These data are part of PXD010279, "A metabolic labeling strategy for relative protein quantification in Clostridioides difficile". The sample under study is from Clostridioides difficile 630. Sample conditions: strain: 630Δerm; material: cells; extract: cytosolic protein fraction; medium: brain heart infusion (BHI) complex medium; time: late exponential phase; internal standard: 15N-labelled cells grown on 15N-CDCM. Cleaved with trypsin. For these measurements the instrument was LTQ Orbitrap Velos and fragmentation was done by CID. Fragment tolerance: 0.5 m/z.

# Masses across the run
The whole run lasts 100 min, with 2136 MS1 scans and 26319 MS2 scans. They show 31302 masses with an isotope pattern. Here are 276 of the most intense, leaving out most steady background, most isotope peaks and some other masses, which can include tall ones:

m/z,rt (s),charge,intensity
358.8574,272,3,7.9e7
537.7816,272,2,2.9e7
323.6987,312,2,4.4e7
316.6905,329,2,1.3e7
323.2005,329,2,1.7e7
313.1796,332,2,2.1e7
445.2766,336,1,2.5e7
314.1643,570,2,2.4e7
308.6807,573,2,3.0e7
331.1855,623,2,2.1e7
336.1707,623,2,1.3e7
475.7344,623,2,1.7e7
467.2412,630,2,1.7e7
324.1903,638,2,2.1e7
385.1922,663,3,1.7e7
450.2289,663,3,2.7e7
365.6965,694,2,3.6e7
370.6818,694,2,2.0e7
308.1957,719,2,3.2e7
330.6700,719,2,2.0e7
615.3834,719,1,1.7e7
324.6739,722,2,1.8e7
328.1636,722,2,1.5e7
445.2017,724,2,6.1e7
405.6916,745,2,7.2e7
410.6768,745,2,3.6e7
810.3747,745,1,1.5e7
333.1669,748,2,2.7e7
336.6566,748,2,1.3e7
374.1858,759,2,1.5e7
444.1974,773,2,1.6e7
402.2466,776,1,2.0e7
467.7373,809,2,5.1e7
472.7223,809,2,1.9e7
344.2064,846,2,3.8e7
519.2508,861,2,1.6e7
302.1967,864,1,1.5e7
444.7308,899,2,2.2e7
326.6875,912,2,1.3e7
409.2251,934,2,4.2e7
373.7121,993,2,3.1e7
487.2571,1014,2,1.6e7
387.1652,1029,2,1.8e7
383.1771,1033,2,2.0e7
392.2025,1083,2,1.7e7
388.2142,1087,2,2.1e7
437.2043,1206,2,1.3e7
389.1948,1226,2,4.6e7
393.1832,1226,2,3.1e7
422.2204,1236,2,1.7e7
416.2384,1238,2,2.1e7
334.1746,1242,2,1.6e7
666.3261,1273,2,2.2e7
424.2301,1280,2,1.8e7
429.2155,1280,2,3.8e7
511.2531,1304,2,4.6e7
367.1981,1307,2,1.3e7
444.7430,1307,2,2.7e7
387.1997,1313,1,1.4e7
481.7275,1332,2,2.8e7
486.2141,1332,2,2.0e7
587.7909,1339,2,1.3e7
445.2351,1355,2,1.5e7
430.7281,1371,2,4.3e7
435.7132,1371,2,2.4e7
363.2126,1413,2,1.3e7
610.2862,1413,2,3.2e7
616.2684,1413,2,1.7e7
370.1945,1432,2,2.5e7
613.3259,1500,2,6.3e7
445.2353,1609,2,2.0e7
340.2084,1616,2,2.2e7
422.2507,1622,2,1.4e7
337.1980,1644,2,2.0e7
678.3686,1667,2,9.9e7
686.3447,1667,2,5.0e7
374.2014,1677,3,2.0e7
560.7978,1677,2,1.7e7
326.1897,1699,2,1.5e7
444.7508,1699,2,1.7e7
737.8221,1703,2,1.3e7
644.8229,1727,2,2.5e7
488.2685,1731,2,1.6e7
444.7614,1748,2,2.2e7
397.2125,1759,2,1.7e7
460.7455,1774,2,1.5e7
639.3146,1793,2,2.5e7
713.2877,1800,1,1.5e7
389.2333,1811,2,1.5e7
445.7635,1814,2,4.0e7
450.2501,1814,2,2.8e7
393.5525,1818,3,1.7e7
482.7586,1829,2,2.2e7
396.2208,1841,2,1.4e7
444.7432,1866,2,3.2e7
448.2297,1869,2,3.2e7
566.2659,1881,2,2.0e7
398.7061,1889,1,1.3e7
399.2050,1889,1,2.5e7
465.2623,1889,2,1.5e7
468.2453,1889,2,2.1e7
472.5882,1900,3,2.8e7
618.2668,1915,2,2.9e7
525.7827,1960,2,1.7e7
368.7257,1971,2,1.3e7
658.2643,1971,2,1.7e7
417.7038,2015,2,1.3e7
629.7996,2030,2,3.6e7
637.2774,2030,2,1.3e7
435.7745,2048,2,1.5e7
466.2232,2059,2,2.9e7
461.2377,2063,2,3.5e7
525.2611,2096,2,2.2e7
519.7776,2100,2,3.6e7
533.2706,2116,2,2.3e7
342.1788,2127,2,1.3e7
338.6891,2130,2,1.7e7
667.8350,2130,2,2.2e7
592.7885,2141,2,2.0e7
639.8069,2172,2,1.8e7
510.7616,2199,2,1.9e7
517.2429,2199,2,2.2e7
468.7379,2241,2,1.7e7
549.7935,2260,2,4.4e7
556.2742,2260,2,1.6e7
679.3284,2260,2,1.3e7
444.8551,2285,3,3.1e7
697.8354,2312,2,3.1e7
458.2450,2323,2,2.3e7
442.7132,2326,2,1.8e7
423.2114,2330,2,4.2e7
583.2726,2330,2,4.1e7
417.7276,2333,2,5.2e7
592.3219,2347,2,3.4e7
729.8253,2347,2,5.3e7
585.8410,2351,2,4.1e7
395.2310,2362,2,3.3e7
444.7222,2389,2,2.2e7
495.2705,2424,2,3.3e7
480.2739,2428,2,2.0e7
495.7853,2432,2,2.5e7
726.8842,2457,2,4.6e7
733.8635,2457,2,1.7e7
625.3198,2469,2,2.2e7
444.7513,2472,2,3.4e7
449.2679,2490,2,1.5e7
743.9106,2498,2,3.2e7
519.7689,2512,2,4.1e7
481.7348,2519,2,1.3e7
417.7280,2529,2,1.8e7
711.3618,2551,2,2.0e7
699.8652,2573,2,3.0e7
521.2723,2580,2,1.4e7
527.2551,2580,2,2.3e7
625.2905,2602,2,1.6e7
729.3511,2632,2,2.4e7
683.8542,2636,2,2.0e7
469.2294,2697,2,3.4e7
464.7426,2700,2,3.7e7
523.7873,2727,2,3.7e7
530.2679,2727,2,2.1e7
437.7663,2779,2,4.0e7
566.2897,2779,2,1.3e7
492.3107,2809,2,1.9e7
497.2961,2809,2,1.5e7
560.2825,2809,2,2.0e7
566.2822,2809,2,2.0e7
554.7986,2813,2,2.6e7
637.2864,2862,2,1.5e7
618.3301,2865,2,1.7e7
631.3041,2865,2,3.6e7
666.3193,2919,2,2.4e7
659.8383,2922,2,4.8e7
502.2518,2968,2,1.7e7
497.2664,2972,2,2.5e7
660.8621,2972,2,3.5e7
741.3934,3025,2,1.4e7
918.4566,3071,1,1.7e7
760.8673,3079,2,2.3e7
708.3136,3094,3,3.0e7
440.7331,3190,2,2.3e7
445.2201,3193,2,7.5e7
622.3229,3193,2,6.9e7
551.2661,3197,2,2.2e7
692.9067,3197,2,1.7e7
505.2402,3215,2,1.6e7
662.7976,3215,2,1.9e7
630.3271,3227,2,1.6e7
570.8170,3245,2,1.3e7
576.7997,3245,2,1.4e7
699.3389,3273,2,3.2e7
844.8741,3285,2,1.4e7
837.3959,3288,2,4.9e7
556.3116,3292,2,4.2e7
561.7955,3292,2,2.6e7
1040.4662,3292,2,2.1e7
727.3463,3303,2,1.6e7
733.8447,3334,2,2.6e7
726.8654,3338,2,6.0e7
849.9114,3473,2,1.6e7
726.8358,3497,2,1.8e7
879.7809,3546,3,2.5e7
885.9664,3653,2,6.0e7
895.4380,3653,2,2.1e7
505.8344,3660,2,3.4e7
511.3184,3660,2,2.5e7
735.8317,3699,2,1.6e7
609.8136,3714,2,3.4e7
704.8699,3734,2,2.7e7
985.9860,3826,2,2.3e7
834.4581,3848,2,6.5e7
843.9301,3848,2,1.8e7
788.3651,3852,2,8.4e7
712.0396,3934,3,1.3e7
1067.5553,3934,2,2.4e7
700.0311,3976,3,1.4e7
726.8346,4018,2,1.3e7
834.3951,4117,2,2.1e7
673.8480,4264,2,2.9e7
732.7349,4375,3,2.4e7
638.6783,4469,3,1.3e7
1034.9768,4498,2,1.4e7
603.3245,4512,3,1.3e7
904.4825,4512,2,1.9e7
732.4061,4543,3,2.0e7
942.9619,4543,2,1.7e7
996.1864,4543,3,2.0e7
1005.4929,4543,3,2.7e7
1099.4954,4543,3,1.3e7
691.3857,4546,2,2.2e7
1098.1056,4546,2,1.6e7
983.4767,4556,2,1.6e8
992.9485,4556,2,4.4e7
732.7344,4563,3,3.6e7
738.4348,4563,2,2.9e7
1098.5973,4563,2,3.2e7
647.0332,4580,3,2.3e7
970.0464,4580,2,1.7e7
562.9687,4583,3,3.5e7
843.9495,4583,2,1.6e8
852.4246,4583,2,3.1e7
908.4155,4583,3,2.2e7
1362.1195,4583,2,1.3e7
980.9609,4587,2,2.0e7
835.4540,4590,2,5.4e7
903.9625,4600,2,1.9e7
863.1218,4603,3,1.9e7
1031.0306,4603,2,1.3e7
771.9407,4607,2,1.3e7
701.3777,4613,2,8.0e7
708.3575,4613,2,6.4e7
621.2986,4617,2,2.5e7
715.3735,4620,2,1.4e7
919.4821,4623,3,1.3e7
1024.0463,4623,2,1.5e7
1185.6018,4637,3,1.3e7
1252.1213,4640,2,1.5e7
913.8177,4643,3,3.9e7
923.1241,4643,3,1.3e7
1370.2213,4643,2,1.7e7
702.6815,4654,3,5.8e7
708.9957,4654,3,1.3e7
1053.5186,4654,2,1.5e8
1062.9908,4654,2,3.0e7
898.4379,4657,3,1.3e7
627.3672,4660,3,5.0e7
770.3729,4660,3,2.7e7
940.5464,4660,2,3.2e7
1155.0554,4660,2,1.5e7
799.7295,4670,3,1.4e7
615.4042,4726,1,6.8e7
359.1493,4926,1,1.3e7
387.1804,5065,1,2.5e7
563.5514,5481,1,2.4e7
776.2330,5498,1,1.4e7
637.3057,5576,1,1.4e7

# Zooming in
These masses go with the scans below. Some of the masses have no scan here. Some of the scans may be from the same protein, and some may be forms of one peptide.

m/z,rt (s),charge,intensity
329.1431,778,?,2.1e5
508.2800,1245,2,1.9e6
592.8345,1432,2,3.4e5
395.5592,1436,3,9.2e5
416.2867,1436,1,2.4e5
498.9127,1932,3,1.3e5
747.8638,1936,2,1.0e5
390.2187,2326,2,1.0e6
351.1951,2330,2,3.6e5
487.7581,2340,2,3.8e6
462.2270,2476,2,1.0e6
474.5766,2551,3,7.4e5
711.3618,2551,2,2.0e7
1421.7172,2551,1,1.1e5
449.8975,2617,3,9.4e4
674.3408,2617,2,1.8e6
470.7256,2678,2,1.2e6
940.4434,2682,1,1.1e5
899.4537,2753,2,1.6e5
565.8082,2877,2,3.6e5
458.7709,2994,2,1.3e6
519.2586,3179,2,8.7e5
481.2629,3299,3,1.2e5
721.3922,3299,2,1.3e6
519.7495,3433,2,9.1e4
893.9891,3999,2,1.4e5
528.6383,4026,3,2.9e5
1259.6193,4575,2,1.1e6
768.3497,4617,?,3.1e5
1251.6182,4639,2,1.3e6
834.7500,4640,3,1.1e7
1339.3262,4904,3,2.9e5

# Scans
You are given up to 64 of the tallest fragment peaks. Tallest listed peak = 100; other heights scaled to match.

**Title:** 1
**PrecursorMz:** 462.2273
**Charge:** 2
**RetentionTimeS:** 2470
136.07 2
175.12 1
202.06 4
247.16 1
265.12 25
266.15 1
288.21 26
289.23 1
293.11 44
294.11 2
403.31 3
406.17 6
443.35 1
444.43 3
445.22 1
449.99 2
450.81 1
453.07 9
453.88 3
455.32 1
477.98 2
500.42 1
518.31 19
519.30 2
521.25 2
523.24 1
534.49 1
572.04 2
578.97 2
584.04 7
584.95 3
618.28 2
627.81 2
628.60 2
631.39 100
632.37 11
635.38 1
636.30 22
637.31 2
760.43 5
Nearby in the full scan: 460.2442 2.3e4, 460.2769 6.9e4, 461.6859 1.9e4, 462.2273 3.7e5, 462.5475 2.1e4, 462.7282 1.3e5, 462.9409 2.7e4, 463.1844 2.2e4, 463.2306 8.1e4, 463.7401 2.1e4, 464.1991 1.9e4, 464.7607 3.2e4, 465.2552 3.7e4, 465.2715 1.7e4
Identified fragments:
| m/z | ion |
|---|---|
| 288.21 | y2 +IR |
| 403.31 | y3 +D |
| 518.31 | y4 +D |
| 631.39 | y5 +I |
| 760.43 | y6 +E |
| 293.11 | b2 +YE |
| 406.17 | b3 +I |
| 636.30 | b5 +DD |
| 265.12 | a2 |
| 453.07 | prec-H2O 2+ |
| 519.30 | y4 iso1 |
| 632.37 | y5 iso1 |
| 637.31 | b5 iso1 |
Suggested sequence: YEIDDIR
Conf.: high
Protein: Phenylalanine--tRNA ligase alpha subunit (pheS, Q189P4)

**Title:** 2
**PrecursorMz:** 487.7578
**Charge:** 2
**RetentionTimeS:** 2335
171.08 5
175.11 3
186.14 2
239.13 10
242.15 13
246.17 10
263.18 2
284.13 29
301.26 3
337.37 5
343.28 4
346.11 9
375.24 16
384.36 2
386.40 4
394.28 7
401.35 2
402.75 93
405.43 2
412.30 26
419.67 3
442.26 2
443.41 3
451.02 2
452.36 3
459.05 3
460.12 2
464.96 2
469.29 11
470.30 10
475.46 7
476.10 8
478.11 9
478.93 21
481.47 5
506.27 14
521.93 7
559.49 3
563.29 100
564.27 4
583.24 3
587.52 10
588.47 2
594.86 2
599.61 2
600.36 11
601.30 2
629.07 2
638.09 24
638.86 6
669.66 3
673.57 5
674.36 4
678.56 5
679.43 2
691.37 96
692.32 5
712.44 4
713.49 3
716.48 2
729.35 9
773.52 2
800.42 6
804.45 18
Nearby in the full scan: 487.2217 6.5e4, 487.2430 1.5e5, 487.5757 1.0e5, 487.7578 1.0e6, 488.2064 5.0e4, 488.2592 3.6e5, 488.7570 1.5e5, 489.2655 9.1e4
Identified fragments:
| m/z | ion |
|---|---|
| 175.11 | y1 +R |
| 246.17 | y2 +A |
| 375.24 | y3 +E |
| 506.27 | y4 +M |
| 563.29 | y5 +G |
| 691.37 | y6 +Q |
| 346.11 | y6 2+ |
| 804.45 | y7 +I |
| 402.75 | y7 2+ |
| 171.08 | b2 +GL |
| 284.13 | b3 +I |
| 412.30 | b4 +Q |
| 469.29 | b5 +G |
| 600.36 | b6 +M |
| 729.35 | b7 +E |
| 800.42 | b8 +A |
| 394.28 | b4-H2O |
| 452.36 | b5-NH3 |
| 583.24 | b6-NH3 |
| 712.44 | b7-NH3 |
| 478.93 | prec-H2O 2+ |
| 564.27 | y5 iso1 |
| 601.30 | b6 iso1 |
| 692.32 | y6 iso1 |
Suggested sequence: GLIQGMEAR
Conf.: very high
Protein: Elongation factor G (fusA, Q18CF4)

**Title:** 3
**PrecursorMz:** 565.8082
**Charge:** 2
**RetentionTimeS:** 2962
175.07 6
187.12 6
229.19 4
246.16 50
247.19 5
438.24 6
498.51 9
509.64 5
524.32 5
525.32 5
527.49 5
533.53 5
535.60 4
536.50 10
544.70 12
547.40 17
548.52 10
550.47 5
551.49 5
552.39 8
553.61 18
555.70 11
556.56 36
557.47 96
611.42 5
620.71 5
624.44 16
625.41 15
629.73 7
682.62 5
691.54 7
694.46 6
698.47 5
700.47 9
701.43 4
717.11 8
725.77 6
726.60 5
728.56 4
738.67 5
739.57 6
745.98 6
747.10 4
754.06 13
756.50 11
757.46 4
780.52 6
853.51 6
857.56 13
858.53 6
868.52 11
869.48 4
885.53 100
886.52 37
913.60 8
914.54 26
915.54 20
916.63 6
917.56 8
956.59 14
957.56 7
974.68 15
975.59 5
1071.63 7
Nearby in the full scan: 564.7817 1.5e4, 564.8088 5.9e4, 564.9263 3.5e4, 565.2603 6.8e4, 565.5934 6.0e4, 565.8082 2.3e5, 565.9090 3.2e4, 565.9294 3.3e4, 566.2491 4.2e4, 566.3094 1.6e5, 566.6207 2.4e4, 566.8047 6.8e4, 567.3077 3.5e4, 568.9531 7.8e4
Relative to scan 2, the neutral mass is about 156.10 Da heavier. Shared peaks include scan 2's y1 and y2. Moved by the same mass: that scan's b6 to 756.50 (b7 here), b7 to 885.53 (b8 here), b8 to 956.59 (b9 here).
Identified fragments:
| m/z | ion |
|---|---|
| 175.07 | y1 +R |
| 246.16 | y2 +A |
| 917.56 | y8 |
| 974.68 | y9 +G |
| 756.50 | b7 |
| 885.53 | b8 +E |
| 956.59 | b9 +A |
| 229.19 | y2-NH3 |
| 550.47 | b5-H2O |
| 551.49 | b5-NH3 |
| 868.52 | b8-NH3 |
| 728.56 | a7 |
| 857.56 | a8 |
| 556.56 | prec-H2O 2+ |
| 757.46 | b7 iso1 |
| 869.48 | b8-NH3 iso1 |
| 886.52 | b8 iso1 |
| 975.59 | y9 iso1 |
Suggested sequence: RGLIQGMEAR
Conf.: very high
Protein: Elongation factor G (fusA, Q18CF4)

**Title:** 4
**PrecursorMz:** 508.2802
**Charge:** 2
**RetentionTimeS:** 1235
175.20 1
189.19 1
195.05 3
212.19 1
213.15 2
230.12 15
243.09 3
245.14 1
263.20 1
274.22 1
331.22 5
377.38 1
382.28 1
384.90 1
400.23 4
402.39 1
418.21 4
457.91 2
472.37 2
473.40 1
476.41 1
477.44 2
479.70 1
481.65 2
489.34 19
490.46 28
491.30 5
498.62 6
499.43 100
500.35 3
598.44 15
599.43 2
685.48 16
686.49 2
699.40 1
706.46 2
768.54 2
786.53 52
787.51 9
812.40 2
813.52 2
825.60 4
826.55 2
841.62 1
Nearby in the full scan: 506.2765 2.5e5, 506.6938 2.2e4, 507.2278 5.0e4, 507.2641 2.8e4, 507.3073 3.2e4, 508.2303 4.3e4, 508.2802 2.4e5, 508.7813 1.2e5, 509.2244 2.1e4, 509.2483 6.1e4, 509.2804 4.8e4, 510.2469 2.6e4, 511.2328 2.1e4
Identified fragments:
| m/z | ion |
|---|---|
| 598.44 | y5 |
| 685.48 | y6 +S |
| 786.53 | y7 +T |
| 230.12 | b2 +TQ |
| 331.22 | b3 +T |
| 418.21 | b4 +S |
| 768.54 | y7-H2O |
| 400.23 | b4-H2O |
| 499.43 | prec-H2O 2+ |
| 599.43 | y5 iso1 |
| 686.49 | y6 iso1 |
| 787.51 | y7 iso1 |
Suggested sequence: TQTSPVQVR
Conf.: very high
Protein: Phenylalanine--tRNA ligase alpha subunit (pheS, Q189P4)

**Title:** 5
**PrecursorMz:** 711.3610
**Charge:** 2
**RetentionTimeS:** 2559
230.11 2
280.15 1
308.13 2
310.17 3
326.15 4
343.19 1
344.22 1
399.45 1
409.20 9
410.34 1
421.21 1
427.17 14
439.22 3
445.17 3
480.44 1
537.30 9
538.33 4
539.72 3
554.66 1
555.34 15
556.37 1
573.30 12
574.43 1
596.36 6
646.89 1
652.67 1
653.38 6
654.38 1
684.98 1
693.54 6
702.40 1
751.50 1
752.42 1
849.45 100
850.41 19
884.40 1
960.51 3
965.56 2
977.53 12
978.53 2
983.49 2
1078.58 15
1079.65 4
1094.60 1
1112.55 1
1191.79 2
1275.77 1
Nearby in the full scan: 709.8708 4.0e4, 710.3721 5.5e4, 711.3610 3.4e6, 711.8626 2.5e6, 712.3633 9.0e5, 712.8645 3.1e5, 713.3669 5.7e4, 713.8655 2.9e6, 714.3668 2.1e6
Identified fragments:
| m/z | ion |
|---|---|
| 310.17 | y2 +YK |
| 439.22 | y3 +E |
| 538.33 | y4 +V |
| 849.45 | y7 +PVD |
| 977.53 | y8 +Q |
| 1078.58 | y9 +T |
| 539.72 | y9 2+ |
| 596.36 | y10 2+ +I |
| 344.22 | b3 +ETI |
| 445.17 | b4 +T |
| 573.30 | b5 +Q |
| 983.49 | b9 |
| 1112.55 | b10 +E |
| 960.51 | y8-NH3 |
| 326.15 | b3-H2O |
| 427.17 | b4-H2O |
| 555.34 | b5-H2O |
| 965.56 | b9-H2O |
| 1094.60 | b10-H2O |
| 574.43 | b5 iso1 |
| 850.41 | y7 iso1 |
| 978.53 | y8 iso1 |
| 1079.65 | y9 iso1 |
Suggested sequence: ETITQPVDVEYK
Conf.: very high
Protein: Elongation factor G (fusA, Q18CF4)

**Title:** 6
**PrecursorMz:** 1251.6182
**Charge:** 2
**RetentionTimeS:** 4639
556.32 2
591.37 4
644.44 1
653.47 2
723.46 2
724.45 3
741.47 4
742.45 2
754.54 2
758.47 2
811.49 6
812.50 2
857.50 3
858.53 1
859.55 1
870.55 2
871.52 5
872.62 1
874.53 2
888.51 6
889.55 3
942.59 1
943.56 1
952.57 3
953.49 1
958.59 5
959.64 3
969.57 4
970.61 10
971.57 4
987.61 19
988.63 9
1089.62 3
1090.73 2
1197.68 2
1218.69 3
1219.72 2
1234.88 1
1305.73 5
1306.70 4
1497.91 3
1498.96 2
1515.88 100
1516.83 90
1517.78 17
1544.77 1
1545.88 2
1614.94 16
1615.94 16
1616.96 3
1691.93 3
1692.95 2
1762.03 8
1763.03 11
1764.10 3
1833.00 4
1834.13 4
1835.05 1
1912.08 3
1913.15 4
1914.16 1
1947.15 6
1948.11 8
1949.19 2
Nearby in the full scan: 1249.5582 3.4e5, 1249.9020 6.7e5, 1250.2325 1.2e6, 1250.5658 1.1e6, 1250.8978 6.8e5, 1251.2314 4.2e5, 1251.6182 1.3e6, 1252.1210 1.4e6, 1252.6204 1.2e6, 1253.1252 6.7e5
Identified fragments:
| m/z | ion |
|---|---|
| 591.37 | y5 |
| 754.54 | y6 +Y |
| 811.49 | y7 +G |
| 958.59 | y8 +F |
| 1089.62 | y9 +M |
| 1218.69 | y10 +E |
| 1305.73 | y11 +S |
| 1515.88 | y13 +PL |
| 758.47 | y13 2+ |
| 1614.94 | y14 +V |
| 1762.03 | y15 +F |
| 1833.00 | y16 +A |
| 1947.15 | y17 +N |
| 741.47 | b8 |
| 888.51 | b9 +F |
| 987.61 | b10 +V |
| 1691.93 | b16 |
| 1912.08 | b18 +GY |
| 1497.91 | y13-H2O |
| 653.47 | b7-NH3 |
| 723.46 | b8-H2O |
| 724.45 | b8-NH3 |
| 870.55 | b9-H2O |
| 871.52 | b9-NH3 |
| 969.57 | b10-H2O |
| 970.61 | b10-NH3 |
| 742.45 | b8 iso1 |
| 812.50 | y7 iso1 |
| 872.62 | b9-NH3 iso1 |
| 889.55 | b9 iso1 |
| 971.57 | b10-NH3 iso1 |
| 988.63 | b10 iso1 |
| 1090.73 | y9 iso1 |
| 1219.72 | y10 iso1 |
| 1306.70 | y11 iso1 |
| 1498.96 | y13-H2O iso1 |
| 1516.83 | y13 iso1 |
| 1615.94 | y14 iso1 |
| 1692.95 | b16 iso1 |
| 1763.03 | y15 iso1 |
| 1834.13 | y16 iso1 |
| 1913.15 | b18 iso1 |
| 1948.11 | y17 iso1 |
Suggested sequence: SGAQVINAFVPLSEMFGYSTDLR
Conf.: very high
Protein: Elongation factor G (fusA, Q18CF4)

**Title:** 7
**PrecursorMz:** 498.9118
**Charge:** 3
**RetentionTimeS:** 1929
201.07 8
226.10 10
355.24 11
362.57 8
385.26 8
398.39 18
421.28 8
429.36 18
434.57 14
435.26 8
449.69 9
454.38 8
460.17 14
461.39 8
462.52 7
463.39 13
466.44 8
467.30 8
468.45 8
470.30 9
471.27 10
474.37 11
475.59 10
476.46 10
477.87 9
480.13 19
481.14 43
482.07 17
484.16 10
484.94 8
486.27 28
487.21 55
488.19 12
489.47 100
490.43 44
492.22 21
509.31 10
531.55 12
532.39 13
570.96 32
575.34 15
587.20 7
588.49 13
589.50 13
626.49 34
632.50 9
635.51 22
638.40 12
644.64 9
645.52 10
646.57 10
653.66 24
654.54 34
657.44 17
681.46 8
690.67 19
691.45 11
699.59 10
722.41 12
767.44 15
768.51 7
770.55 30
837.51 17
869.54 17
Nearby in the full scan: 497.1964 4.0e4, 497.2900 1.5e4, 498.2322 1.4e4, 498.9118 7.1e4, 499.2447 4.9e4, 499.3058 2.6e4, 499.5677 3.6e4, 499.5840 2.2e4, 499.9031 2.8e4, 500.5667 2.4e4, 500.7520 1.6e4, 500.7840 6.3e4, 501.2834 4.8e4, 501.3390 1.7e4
Identified fragments:
| m/z | ion |
|---|---|
| 429.36 | y7 2+ |
| 570.96 | y10 2+ +PGE |
| 635.51 | y11 2+ +E |
| 699.59 | y12 2+ +Q |
| 226.10 | b2 +PQ |
| 355.24 | b3 +E |
| 638.40 | b6 +PGE |
| 626.49 | y11-H2O 2+ |
| 492.22 | b5-NH3 or y4-NH3 |
| 509.31 | y4 or b5 |
Suggested sequence: PQEPGEGYKFTNK
Conf.: very high
Protein: Elongation factor G (fusA, Q18CF4)

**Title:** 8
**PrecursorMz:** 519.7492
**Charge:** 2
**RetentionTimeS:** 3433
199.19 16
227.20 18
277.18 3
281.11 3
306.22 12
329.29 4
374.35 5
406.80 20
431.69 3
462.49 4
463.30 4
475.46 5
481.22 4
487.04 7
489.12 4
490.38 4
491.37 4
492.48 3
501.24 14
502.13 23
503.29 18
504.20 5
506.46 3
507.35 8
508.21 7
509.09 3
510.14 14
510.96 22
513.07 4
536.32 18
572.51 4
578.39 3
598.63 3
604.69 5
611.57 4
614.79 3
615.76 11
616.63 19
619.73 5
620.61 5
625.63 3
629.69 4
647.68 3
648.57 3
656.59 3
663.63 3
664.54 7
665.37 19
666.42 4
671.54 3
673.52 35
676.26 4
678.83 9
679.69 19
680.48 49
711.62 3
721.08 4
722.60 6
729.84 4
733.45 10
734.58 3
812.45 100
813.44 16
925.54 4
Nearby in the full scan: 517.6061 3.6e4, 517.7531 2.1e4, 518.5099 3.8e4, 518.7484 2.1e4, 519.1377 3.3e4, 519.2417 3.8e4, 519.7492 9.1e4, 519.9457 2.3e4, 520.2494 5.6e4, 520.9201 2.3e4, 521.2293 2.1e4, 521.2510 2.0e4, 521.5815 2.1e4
Identified fragments:
| m/z | ion |
|---|---|
| 306.22 | y2 +MR |
| 536.32 | y4 +N[Deamidated]D |
| 665.37 | y5 +E |
| 812.45 | y6 +F |
| 406.80 | y6 2+ |
| 925.54 | y7 +L |
| 463.30 | y7 2+ |
| 227.20 | b2 +LL |
| 374.35 | b3 +F |
| 733.45 | b6 +EN[Deamidated]D |
| 199.19 | a2 |
| 510.96 | prec-H2O 2+ |
| 666.42 | y5 iso1 |
| 734.58 | b6 iso1 |
| 813.44 | y6 iso1 |
Suggested sequence: LLFEN[Deamidated]DMR
Conf.: high
Protein: Phenylalanine--tRNA ligase alpha subunit (pheS, Q189P4)

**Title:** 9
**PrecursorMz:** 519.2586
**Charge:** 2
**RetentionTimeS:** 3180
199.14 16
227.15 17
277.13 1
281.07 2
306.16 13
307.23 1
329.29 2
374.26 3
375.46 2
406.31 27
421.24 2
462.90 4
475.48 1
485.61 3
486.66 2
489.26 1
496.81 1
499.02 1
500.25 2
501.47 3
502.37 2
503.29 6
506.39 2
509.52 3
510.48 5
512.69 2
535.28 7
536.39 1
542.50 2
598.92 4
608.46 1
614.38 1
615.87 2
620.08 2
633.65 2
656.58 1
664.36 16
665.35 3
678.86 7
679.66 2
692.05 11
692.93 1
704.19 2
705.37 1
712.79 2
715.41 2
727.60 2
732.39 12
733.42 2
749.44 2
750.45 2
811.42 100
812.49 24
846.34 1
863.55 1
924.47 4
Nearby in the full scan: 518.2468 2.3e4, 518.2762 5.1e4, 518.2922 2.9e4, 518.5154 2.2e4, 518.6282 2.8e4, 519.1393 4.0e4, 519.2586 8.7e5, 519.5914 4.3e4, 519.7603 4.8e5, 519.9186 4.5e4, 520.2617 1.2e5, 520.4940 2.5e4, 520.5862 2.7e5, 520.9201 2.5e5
Relative to scan 8, the neutral mass is about 0.98 Da lighter. Shared peaks include scan 8's b2, b3, y2, y6 2+ and y7 2+.
Identified fragments:
| m/z | ion |
|---|---|
| 306.16 | y2 +MR |
| 421.24 | y3 +D |
| 535.28 | y4 +N |
| 664.36 | y5 +E |
| 811.42 | y6 +F |
| 406.31 | y6 2+ |
| 924.47 | y7 +L |
| 462.90 | y7 2+ |
| 227.15 | b2 +LL |
| 374.26 | b3 +F |
| 503.29 | b4 +E |
| 732.39 | b6 +ND |
| 199.14 | a2 |
| 510.48 | prec-H2O 2+ |
| 536.39 | y4 iso1 |
| 665.35 | y5 iso1 |
| 733.42 | b6 iso1 |
| 812.49 | y6 iso1 |
Suggested sequence: LLFENDMR
Conf.: very high
Protein: Phenylalanine--tRNA ligase alpha subunit (pheS, Q189P4)

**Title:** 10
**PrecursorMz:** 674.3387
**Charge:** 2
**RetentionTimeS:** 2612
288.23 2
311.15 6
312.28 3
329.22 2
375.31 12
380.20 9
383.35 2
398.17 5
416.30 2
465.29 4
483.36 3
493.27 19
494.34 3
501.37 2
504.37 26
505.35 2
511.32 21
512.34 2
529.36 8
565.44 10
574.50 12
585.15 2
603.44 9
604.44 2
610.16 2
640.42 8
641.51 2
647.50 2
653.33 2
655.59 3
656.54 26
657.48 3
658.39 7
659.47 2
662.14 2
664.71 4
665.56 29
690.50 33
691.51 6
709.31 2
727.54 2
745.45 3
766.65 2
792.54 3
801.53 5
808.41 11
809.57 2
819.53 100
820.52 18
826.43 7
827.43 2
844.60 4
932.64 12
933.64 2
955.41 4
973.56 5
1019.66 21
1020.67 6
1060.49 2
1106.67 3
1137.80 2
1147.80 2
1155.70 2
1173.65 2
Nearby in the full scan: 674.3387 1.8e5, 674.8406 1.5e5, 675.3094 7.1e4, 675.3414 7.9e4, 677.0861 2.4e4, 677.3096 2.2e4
Identified fragments:
| m/z | ion |
|---|---|
| 288.23 | y2 +LR |
| 375.31 | y3 +S |
| 504.37 | y4 +E |
| 603.44 | y5 +V |
| 690.50 | y6 +S |
| 819.53 | y7 +E |
| 932.64 | y8 +I |
| 1019.66 | y9 +S |
| 1147.80 | y10 +Q |
| 574.50 | y10 2+ |
| 329.22 | b3 +EAQ |
| 416.30 | b4 +S |
| 529.36 | b5 +I |
| 658.39 | b6 +E |
| 745.45 | b7 +S |
| 844.60 | b8 +V |
| 973.56 | b9 +E |
| 1060.49 | b10 +S |
| 1173.65 | b11 +L |
| 801.53 | y7-H2O |
| 565.44 | y10-H2O 2+ |
| 311.15 | b3-H2O |
| 398.17 | b4-H2O |
| 511.32 | b5-H2O |
| 640.42 | b6-H2O |
| 727.54 | b7-H2O |
| 826.43 | b8-H2O |
| 1155.70 | b11-H2O |
| 501.37 | a5 |
| 665.56 | prec-H2O 2+ |
| 505.35 | y4 iso1 |
| 604.44 | y5 iso1 |
| 659.47 | b6 iso1 |
| 691.51 | y6 iso1 |
| 820.52 | y7 iso1 |
| 933.64 | y8 iso1 |
| 1020.67 | y9 iso1 |
Suggested sequence: EAQSIESVESLR
Conf.: very high
Protein: Phenylalanine--tRNA ligase alpha subunit (pheS, Q189P4)

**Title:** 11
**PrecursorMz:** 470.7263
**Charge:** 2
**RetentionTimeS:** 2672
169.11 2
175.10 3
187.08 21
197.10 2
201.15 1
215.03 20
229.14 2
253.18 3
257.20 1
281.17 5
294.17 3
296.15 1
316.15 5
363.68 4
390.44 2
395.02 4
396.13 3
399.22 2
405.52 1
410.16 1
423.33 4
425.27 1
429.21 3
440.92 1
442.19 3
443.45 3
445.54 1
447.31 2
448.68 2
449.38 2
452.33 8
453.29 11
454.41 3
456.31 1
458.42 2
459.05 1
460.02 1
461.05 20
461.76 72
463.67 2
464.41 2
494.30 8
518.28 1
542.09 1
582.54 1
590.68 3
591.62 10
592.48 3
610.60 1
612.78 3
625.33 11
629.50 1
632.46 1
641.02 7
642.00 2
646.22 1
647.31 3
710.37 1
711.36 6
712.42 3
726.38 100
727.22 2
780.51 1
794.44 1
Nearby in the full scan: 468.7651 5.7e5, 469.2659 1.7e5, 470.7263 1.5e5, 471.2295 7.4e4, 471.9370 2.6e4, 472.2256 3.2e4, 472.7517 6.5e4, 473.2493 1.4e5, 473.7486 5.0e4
Identified fragments:
| m/z | ion |
|---|---|
| 294.17 | y2 +FK |
| 423.33 | y3 +E |
| 494.30 | y4 +A |
| 625.33 | y5 +M |
| 726.38 | y6 +T |
| 363.68 | y6 2+ |
| 215.03 | b2 +DV |
| 316.15 | b3 +T |
| 647.31 | b6 +MAE |
| 429.21 | b4-H2O |
| 187.08 | a2 |
| 461.76 | prec-H2O 2+ |
| 727.22 | y6 iso1 |
Suggested sequence: DVTMAEFK
Conf.: very high
Protein: Phenylalanine--tRNA ligase alpha subunit (pheS, Q189P4)

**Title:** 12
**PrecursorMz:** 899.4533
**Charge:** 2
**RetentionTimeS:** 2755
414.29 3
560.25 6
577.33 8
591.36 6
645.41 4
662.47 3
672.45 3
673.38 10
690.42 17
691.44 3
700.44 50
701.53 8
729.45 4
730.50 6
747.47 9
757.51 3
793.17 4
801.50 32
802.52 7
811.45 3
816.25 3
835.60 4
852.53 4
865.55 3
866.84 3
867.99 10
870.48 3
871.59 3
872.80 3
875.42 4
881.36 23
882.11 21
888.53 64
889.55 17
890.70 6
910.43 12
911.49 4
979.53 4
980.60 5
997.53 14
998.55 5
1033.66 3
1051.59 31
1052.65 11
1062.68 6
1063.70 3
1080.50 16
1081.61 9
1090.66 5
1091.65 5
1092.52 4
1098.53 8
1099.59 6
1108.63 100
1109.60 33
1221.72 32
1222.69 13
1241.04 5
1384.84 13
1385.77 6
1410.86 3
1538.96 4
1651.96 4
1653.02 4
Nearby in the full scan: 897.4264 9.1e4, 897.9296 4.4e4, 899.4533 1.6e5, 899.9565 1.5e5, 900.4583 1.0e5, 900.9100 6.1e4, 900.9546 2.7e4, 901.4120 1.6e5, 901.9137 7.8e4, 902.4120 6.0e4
Identified fragments:
| m/z | ion |
|---|---|
| 700.44 | y7 |
| 801.50 | y8 +T |
| 888.53 | y9 +S |
| 1051.59 | y10 +Y |
| 1108.63 | y11 +G |
| 1221.72 | y12 +I |
| 1384.84 | y13 +Y |
| 757.51 | y14 2+ +E |
| 793.17 | y15 2+ +A |
| 414.29 | b4 |
| 577.33 | b5 +Y |
| 690.42 | b6 +I |
| 747.47 | b7 +G |
| 910.43 | b8 +Y |
| 997.53 | b9 +S |
| 1098.53 | b10 +T |
| 1410.86 | b13 +PNT |
| 1651.96 | b16 +GAL |
| 870.48 | y9-H2O |
| 1033.66 | y10-H2O |
| 1090.66 | y11-H2O |
| 560.25 | b5-NH3 |
| 672.45 | b6-H2O |
| 673.38 | b6-NH3 |
| 729.45 | b7-H2O |
| 730.50 | b7-NH3 |
| 979.53 | b9-H2O |
| 980.60 | b9-NH3 |
| 1080.50 | b10-H2O |
| 662.47 | a6 |
| 691.44 | b6 iso1 |
| 701.53 | y7 iso1 |
| 802.52 | y8 iso1 |
| 889.55 | y9 iso1 |
| 911.49 | b8 iso1 |
| 998.55 | b9 iso1 |
| 1052.65 | y10 iso1 |
| 1081.61 | b10-H2O iso1 |
| 1099.59 | b10 iso1 |
| 1109.60 | y11 iso1 |
| 1222.69 | y12 iso1 |
| 1385.77 | y13 iso1 |
| 1653.02 | b16 iso1 |
Suggested sequence: VNAEYIGYSTPNTGALK
Conf.: very high
Protein: ABC-type transport system,spermidine/putrescine solute-binding protein (potD, Q18AM5)

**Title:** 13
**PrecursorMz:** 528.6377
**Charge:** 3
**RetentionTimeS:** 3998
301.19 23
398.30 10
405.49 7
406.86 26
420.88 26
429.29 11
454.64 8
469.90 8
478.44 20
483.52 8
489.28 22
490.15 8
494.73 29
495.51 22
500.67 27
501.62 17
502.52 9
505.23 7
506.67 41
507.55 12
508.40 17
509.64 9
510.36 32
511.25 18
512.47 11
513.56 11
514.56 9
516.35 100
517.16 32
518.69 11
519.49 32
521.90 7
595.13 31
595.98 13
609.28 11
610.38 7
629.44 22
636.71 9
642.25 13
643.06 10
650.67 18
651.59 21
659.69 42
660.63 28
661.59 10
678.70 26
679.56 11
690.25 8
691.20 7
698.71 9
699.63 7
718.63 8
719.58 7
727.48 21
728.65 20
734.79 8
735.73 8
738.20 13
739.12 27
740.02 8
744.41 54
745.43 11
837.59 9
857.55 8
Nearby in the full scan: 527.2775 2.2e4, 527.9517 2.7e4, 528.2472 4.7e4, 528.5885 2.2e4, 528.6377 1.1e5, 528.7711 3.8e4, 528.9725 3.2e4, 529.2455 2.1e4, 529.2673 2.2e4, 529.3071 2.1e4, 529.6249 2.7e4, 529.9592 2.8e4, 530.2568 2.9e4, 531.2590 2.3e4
Identified fragments:
| m/z | ion |
|---|---|
| 301.19 | y3 +PGK |
| 629.44 | y6 +VTQ |
| 744.41 | y7 +D |
| 857.55 | y8 +I |
| 727.48 | b6 |
| 478.44 | b8 2+ +ID |
| 429.29 | y4 or y8 2+ |
| 745.43 | y7 iso1 |
Suggested sequence: KLKEEVIDVTQPGK
Conf.: very high
Protein: Phenylalanine--tRNA ligase alpha subunit (pheS, Q189P4)

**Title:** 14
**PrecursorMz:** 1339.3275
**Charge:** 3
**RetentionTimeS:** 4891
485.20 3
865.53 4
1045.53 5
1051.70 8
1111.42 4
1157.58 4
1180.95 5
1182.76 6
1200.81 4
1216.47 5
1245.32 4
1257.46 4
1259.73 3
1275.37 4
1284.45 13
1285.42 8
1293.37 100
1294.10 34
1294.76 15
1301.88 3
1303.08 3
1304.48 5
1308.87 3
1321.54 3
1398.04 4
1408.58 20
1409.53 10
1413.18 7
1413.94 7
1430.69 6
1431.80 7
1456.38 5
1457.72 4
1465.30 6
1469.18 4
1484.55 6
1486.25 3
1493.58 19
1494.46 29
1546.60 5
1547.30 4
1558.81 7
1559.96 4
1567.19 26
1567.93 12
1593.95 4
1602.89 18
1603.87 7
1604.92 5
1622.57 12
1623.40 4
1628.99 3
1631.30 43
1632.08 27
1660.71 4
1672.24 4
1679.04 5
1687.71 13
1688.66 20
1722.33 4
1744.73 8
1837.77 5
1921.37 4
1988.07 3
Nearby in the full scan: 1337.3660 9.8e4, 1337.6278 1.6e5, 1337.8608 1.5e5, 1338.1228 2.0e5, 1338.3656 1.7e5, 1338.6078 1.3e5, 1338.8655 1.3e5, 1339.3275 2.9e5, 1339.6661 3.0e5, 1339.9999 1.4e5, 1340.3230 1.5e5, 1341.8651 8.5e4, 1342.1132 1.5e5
Identified fragments: none made
Suggested sequence: no confident match

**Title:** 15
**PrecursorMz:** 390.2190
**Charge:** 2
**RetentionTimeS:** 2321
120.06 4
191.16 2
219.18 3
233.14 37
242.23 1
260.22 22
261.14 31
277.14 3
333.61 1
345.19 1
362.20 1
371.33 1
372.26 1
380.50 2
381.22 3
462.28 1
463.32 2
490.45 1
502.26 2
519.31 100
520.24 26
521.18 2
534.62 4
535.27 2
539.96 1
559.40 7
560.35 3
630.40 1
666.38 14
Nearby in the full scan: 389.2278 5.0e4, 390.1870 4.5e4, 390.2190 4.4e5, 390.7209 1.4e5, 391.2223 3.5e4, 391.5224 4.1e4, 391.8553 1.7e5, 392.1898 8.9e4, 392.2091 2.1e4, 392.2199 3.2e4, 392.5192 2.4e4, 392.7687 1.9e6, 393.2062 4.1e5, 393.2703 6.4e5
Identified fragments:
| m/z | ion |
|---|---|
| 260.22 | y2 +IK |
| 519.31 | y5 +GSD |
| 666.38 | y6 +F |
| 261.14 | b2 +LF |
| 233.14 | a2 |
| 381.22 | prec-H2O 2+ |
| 120.06 | immonium F |
Suggested sequence: LFGSDIK
Conf.: very high
Protein: Phenylalanine--tRNA ligase alpha subunit (pheS, Q189P4)

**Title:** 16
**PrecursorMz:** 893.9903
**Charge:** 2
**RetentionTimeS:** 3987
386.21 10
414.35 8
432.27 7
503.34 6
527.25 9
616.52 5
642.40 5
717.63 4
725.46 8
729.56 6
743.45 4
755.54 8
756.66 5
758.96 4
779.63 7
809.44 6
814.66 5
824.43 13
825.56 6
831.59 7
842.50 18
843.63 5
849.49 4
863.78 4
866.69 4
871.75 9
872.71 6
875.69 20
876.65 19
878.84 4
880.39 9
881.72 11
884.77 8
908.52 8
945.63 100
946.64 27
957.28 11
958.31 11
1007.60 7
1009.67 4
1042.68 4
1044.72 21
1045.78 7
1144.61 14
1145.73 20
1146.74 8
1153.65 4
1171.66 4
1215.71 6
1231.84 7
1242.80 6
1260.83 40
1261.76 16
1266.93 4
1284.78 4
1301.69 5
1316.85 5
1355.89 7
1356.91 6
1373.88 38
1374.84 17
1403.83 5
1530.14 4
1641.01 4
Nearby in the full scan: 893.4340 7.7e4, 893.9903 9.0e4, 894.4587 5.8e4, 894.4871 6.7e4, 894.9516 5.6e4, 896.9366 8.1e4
Identified fragments:
| m/z | ion |
|---|---|
| 432.27 | y4 |
| 503.34 | y5 +A |
| 616.52 | y6 +L |
| 717.63 | y7 +T |
| 831.59 | y8 +N |
| 945.63 | y10 +GG |
| 1044.72 | y11 +V |
| 1145.73 | y12 +T |
| 1260.83 | y13 +D |
| 1373.88 | y14 +I |
| 414.35 | b4 |
| 527.25 | b5 +I |
| 642.40 | b6 +D |
| 743.45 | b7 +T |
| 842.50 | b8 +V |
| 1171.66 | b12 |
| 1284.78 | b13 +L |
| 1641.01 | b17 |
| 1242.80 | y13-H2O |
| 725.46 | b7-H2O |
| 824.43 | b8-H2O |
| 1153.65 | b12-H2O |
| 386.21 | a4 |
| 1042.68 | a11 |
| 825.56 | b8-H2O iso1 |
| 843.63 | b8 iso1 |
| 946.64 | y10 iso1 |
| 1045.78 | y11 iso1 |
| 1146.74 | y12 iso1 |
| 1261.76 | y13 iso1 |
| 1374.84 | y14 iso1 |
Suggested sequence: WAGVIDTVGGNTLATAIK
Conf.: very high
Protein: Zinc-binding dehydrogenase (CD630_28430, Q183S7)

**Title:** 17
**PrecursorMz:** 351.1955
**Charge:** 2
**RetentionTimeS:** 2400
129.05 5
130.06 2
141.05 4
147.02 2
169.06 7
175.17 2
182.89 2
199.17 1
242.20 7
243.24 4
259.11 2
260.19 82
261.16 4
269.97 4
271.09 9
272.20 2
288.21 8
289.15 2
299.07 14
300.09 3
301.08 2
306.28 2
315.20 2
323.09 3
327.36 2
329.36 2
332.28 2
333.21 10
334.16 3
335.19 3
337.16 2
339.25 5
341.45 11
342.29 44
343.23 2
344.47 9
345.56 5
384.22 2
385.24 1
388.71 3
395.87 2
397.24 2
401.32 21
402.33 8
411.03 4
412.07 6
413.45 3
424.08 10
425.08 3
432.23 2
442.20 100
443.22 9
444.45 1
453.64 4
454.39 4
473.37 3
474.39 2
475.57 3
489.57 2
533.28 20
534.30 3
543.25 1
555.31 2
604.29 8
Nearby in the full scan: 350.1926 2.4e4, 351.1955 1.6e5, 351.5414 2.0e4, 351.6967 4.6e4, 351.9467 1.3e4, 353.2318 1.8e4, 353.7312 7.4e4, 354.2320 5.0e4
Identified fragments: none made
Suggested sequence: no confident match

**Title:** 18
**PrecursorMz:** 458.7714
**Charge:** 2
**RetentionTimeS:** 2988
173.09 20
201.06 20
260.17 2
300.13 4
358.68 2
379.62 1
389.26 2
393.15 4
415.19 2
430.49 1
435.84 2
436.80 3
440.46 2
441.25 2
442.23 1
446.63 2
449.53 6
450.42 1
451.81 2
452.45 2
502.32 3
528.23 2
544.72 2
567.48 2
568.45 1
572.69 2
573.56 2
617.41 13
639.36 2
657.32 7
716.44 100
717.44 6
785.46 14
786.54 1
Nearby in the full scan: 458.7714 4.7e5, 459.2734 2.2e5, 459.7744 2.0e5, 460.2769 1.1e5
Identified fragments:
| m/z | ion |
|---|---|
| 260.17 | y2 +KI |
| 389.26 | y3 +E |
| 502.32 | y4 +L |
| 617.41 | y5 +D |
| 716.44 | y6 +V |
| 201.06 | b2 +TV |
| 300.13 | b3 +V |
| 415.19 | b4 +D |
| 657.32 | b6 +LE |
| 785.46 | b7 +K |
| 393.15 | b7 2+ |
| 173.09 | a2 |
| 717.44 | y6 iso1 |
| 786.54 | b7 iso1 |
Suggested sequence: TVVDLEKI
Conf.: very high
Protein: Zinc-binding dehydrogenase (CD630_28430, Q183S7)

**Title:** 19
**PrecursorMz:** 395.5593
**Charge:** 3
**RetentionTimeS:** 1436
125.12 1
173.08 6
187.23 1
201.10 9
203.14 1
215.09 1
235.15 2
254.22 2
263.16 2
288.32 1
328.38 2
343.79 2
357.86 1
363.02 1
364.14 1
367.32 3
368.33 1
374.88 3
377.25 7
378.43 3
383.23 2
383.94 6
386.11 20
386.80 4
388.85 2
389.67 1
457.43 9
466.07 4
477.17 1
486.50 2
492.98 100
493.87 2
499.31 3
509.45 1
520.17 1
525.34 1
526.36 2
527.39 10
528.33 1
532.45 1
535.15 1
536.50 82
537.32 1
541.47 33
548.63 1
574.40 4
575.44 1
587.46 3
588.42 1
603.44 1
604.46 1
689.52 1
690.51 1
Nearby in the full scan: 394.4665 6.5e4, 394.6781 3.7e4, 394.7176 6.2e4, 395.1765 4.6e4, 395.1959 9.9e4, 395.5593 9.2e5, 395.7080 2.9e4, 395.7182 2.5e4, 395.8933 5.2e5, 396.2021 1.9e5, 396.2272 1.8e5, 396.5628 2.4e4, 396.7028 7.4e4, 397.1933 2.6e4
Identified fragments:
| m/z | ion |
|---|---|
| 499.31 | y5 |
| 457.43 | y8 2+ +EER |
| 492.98 | y9 2+ +A |
| 536.50 | y10 2+ +S |
| 201.10 | b2 +LS |
| 527.39 | y10-H2O 2+ |
| 173.08 | a2 |
Suggested sequence: LSAEERPVVGK
Conf.: very high
Protein: Phenylalanine--tRNA ligase alpha subunit (pheS, Q189P4)

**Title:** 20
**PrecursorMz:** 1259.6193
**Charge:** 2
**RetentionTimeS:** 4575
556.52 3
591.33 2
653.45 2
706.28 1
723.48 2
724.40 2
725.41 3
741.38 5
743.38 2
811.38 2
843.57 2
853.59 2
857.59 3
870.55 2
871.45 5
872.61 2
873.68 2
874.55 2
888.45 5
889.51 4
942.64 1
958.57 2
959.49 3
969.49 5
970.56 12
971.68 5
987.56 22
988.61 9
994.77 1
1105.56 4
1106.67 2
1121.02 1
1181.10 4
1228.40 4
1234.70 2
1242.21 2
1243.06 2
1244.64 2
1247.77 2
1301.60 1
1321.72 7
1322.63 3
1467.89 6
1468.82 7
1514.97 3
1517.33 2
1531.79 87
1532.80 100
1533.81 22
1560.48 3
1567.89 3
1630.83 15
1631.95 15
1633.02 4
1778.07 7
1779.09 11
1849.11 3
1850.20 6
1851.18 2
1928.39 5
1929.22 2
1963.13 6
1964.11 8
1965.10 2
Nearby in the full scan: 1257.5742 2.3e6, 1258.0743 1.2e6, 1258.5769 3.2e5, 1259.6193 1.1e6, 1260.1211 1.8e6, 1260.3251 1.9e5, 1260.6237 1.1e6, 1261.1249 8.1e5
Compared with scan 6, the neutral mass is about 16.00 Da heavier. The peaks in common include scan 6's b8, b9, b10, y5, y7 and y8. Shifted by that mass: scan 6's y9 to 1105.56, y10 to 1234.70, y11 to 1321.72, y13 to 1531.79, y14 to 1630.83.
Identified fragments:
| m/z | ion |
|---|---|
| 591.33 | y5 |
| 811.38 | y7 +GY |
| 958.57 | y8 +F |
| 1105.56 | y9 +M[Oxidation] |
| 1234.70 | y10 +E |
| 1321.72 | y11 +S |
| 1531.79 | y13 +PL |
| 1630.83 | y14 +V |
| 1778.07 | y15 +F |
| 1849.11 | y16 +A |
| 1963.13 | y17 +N |
| 556.52 | b6 |
| 741.38 | b8 +NA |
| 888.45 | b9 +F |
| 987.56 | b10 +V |
| 653.45 | b7-NH3 |
| 723.48 | b8-H2O |
| 724.40 | b8-NH3 |
| 870.55 | b9-H2O |
| 871.45 | b9-NH3 |
| 969.49 | b10-H2O |
| 970.56 | b10-NH3 |
| 959.49 | a10 |
| 1532.80 | a15 |
| 872.61 | b9-NH3 iso1 |
| 971.68 | b10-NH3 iso1 |
| 988.61 | b10 iso1 |
| 1106.67 | y9 iso1 |
| 1322.63 | y11 iso1 |
| 1631.95 | y14 iso1 |
| 1964.11 | y17 iso1 |
Suggested sequence: SGAQVINAFVPLSEM[Oxidation]FGYSTDLR
Conf.: very high
Protein: Elongation factor G (fusA, Q18CF4)

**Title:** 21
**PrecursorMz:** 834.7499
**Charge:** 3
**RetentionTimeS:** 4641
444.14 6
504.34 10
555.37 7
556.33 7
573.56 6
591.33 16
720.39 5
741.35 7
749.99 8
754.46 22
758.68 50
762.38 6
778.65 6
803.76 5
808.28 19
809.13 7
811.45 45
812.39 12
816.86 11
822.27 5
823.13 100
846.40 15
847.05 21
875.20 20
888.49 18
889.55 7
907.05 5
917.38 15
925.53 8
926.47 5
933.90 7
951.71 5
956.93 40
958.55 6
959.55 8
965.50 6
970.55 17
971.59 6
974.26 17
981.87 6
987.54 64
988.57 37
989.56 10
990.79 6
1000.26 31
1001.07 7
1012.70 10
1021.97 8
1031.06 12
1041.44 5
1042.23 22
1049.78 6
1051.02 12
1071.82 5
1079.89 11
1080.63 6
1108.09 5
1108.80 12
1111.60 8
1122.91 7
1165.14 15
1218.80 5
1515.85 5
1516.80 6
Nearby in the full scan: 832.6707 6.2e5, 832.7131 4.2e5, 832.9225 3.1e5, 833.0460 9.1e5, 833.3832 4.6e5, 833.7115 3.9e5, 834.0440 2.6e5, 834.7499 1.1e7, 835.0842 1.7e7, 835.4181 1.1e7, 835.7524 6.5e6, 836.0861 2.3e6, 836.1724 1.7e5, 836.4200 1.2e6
Same neutral mass as scan 6, in a different charge state and at about the same time. Shared peaks include that scan's b9, b10, y5, y6, y7, y8, y13 and y13 2+.
Identified fragments:
| m/z | ion |
|---|---|
| 504.34 | y4 |
| 591.33 | y5 +S |
| 754.46 | y6 +Y |
| 811.45 | y7 +G |
| 958.55 | y8 +F |
| 1515.85 | y13 |
| 758.68 | y13 2+ |
| 808.28 | y14 2+ +V |
| 917.38 | y16 2+ +AF |
| 974.26 | y17 2+ +N |
| 1079.89 | y19 2+ +VI |
| 741.35 | b8 |
| 888.49 | b9 +F |
| 987.54 | b10 +V |
| 846.40 | b16 2+ |
| 875.20 | b17 2+ +G |
| 956.93 | b18 2+ +Y |
| 1000.26 | b19 2+ +S |
| 1108.09 | b21 2+ +TD |
| 970.55 | b10-NH3 |
| 959.55 | a10 |
| 812.39 | y7 iso1 |
| 889.55 | b9 iso1 |
| 971.59 | b10-NH3 iso1 |
| 988.57 | b10 iso1 |
Suggested sequence: SGAQVINAFVPLSEMFGYSTDLR
Conf.: very high
Protein: Elongation factor G (fusA, Q18CF4)

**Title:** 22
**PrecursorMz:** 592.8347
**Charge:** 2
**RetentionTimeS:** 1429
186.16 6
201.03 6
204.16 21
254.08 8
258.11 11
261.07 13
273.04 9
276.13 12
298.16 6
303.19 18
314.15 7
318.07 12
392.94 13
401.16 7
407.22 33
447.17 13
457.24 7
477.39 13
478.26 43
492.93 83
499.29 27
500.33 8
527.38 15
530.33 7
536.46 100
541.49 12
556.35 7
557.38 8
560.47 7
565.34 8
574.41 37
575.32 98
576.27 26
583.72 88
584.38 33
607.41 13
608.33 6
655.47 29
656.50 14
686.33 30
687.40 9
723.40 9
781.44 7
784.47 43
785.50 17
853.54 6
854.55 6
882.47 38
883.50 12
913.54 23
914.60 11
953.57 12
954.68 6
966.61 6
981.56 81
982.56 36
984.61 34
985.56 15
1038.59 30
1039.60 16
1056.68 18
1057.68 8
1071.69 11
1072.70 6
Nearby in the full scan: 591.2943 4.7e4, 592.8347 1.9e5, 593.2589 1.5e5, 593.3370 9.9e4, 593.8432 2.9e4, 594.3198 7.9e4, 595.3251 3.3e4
Same neutral mass as scan 19, in a different charge state and at about the same time. The peaks in common include that scan's b2, y5, y8 2+, y9 2+ and y10 2+.
Identified fragments:
| m/z | ion |
|---|---|
| 204.16 | y2 +GK |
| 303.19 | y3 +V |
| 499.29 | y5 +PV |
| 655.47 | y6 +R |
| 784.47 | y7 +E |
| 392.94 | y7 2+ |
| 913.54 | y8 +E |
| 457.24 | y8 2+ |
| 984.61 | y9 +A |
| 492.93 | y9 2+ |
| 1071.69 | y10 +S |
| 536.46 | y10 2+ |
| 201.03 | b2 +LS |
| 401.16 | b4 +AE |
| 530.33 | b5 +E |
| 686.33 | b6 +R |
| 882.47 | b8 +PV |
| 981.56 | b9 +V |
| 1038.59 | b10 +G |
| 186.16 | y2-H2O |
| 966.61 | y9-H2O |
| 254.08 | b3-H2O |
| 854.55 | a8 |
| 953.57 | a9 |
| 583.72 | prec-H2O 2+ |
| 500.33 | y5 iso1 |
| 656.50 | y6 iso1 |
| 687.40 | b6 iso1 |
| 785.50 | y7 iso1 |
| 883.50 | b8 iso1 |
| 914.60 | y8 iso1 |
| 982.56 | b9 iso1 |
| 985.56 | y9 iso1 |
| 1039.60 | b10 iso1 |
| 1072.70 | y10 iso1 |
Suggested sequence: LSAEERPVVGK
Conf.: very high
Protein: Phenylalanine--tRNA ligase alpha subunit (pheS, Q189P4)

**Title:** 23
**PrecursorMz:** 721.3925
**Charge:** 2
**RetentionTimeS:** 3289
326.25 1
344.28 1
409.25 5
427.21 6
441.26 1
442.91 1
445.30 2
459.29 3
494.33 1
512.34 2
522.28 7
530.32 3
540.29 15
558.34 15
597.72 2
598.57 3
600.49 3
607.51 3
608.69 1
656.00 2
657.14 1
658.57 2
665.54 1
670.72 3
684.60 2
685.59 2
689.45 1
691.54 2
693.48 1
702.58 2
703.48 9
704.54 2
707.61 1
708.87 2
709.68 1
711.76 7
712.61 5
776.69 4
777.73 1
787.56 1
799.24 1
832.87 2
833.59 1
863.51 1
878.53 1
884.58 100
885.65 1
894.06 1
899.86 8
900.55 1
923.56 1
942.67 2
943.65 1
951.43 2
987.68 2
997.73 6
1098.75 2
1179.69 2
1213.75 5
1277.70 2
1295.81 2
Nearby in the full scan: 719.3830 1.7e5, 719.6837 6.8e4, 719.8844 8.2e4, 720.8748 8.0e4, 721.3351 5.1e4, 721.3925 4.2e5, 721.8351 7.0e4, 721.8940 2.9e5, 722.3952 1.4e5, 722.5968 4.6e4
Identified fragments:
| m/z | ion |
|---|---|
| 884.58 | y8 |
| 997.73 | y9 +L |
| 1213.75 | y11 +DT |
| 607.51 | y11 2+ |
| 558.34 | b5 |
| 598.57 | y11-H2O 2+ |
| 427.21 | b4-H2O |
| 540.29 | b5-H2O |
| 530.32 | a5 |
| 885.65 | y8 iso1 |
Suggested sequence: EVDTLPEGEVLIK
Conf.: very high
Protein: Zinc-binding dehydrogenase (CD630_28430, Q183S7)

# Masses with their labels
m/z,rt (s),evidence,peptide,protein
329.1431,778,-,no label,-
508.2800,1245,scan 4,TQTSPVQVR,pheS
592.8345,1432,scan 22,LSAEERPVVGK,pheS
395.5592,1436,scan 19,LSAEERPVVGK,pheS
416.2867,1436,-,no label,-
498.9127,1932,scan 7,PQEPGEGYKFTNK,fusA
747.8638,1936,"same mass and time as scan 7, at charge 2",PQEPGEGYKFTNK,fusA
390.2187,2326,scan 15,LFGSDIK,pheS
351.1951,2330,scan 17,no label,-
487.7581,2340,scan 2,GLIQGMEAR,fusA
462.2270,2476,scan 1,YEIDDIR,pheS
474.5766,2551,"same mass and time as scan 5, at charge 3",ETITQPVDVEYK,fusA
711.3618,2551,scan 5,ETITQPVDVEYK,fusA
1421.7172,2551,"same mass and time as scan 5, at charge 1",ETITQPVDVEYK,fusA
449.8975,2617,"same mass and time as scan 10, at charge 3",EAQSIESVESLR,pheS
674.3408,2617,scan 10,EAQSIESVESLR,pheS
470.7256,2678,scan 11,DVTMAEFK,pheS
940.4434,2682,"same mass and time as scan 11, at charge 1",DVTMAEFK,pheS
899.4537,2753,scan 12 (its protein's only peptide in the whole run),VNAEYIGYSTPNTGALK,potD (rests on one peptide)
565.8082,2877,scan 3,RGLIQGMEAR,fusA
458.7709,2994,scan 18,TVVDLEKI,Zinc-binding dehydrogenase (Q183S7)
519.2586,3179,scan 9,LLFENDMR,pheS
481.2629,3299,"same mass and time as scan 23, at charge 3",EVDTLPEGEVLIK,Zinc-binding dehydrogenase (Q183S7)
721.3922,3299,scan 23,EVDTLPEGEVLIK,Zinc-binding dehydrogenase (Q183S7)
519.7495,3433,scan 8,LLFEN[Deamidated]DMR,pheS
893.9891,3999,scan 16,WAGVIDTVGGNTLATAIK,Zinc-binding dehydrogenase (Q183S7)
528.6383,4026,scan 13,KLKEEVIDVTQPGK,pheS
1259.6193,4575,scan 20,SGAQVINAFVPLSEM[Oxidation]FGYSTDLR,fusA
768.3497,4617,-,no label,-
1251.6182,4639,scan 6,SGAQVINAFVPLSEMFGYSTDLR,fusA
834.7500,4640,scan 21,SGAQVINAFVPLSEMFGYSTDLR,fusA
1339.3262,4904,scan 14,no label,-

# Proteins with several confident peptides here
- Scans 1, 4, 8, 9, 10, 11, 13, 15, 19 and 22: 8 peptides of Phenylalanine--tRNA ligase alpha subunit (pheS, Q189P4). These scans cover residues 18-29, 49-59, 87-100, 169-177, 219-226, 236-242 and 320-334 of its 339 residues.
- Scans 2, 3, 5, 6, 7, 20 and 21: 5 peptides of Elongation factor G (fusA, Q18CF4). These scans cover residues 482-493, 513-525 and 625-657 of its 688 residues.
- Scans 16, 18 and 23: 3 peptides of Zinc-binding dehydrogenase (CD630_28430, Q183S7). These scans cover residues 25-37, 218-235 and 325-332 of its 332 residues.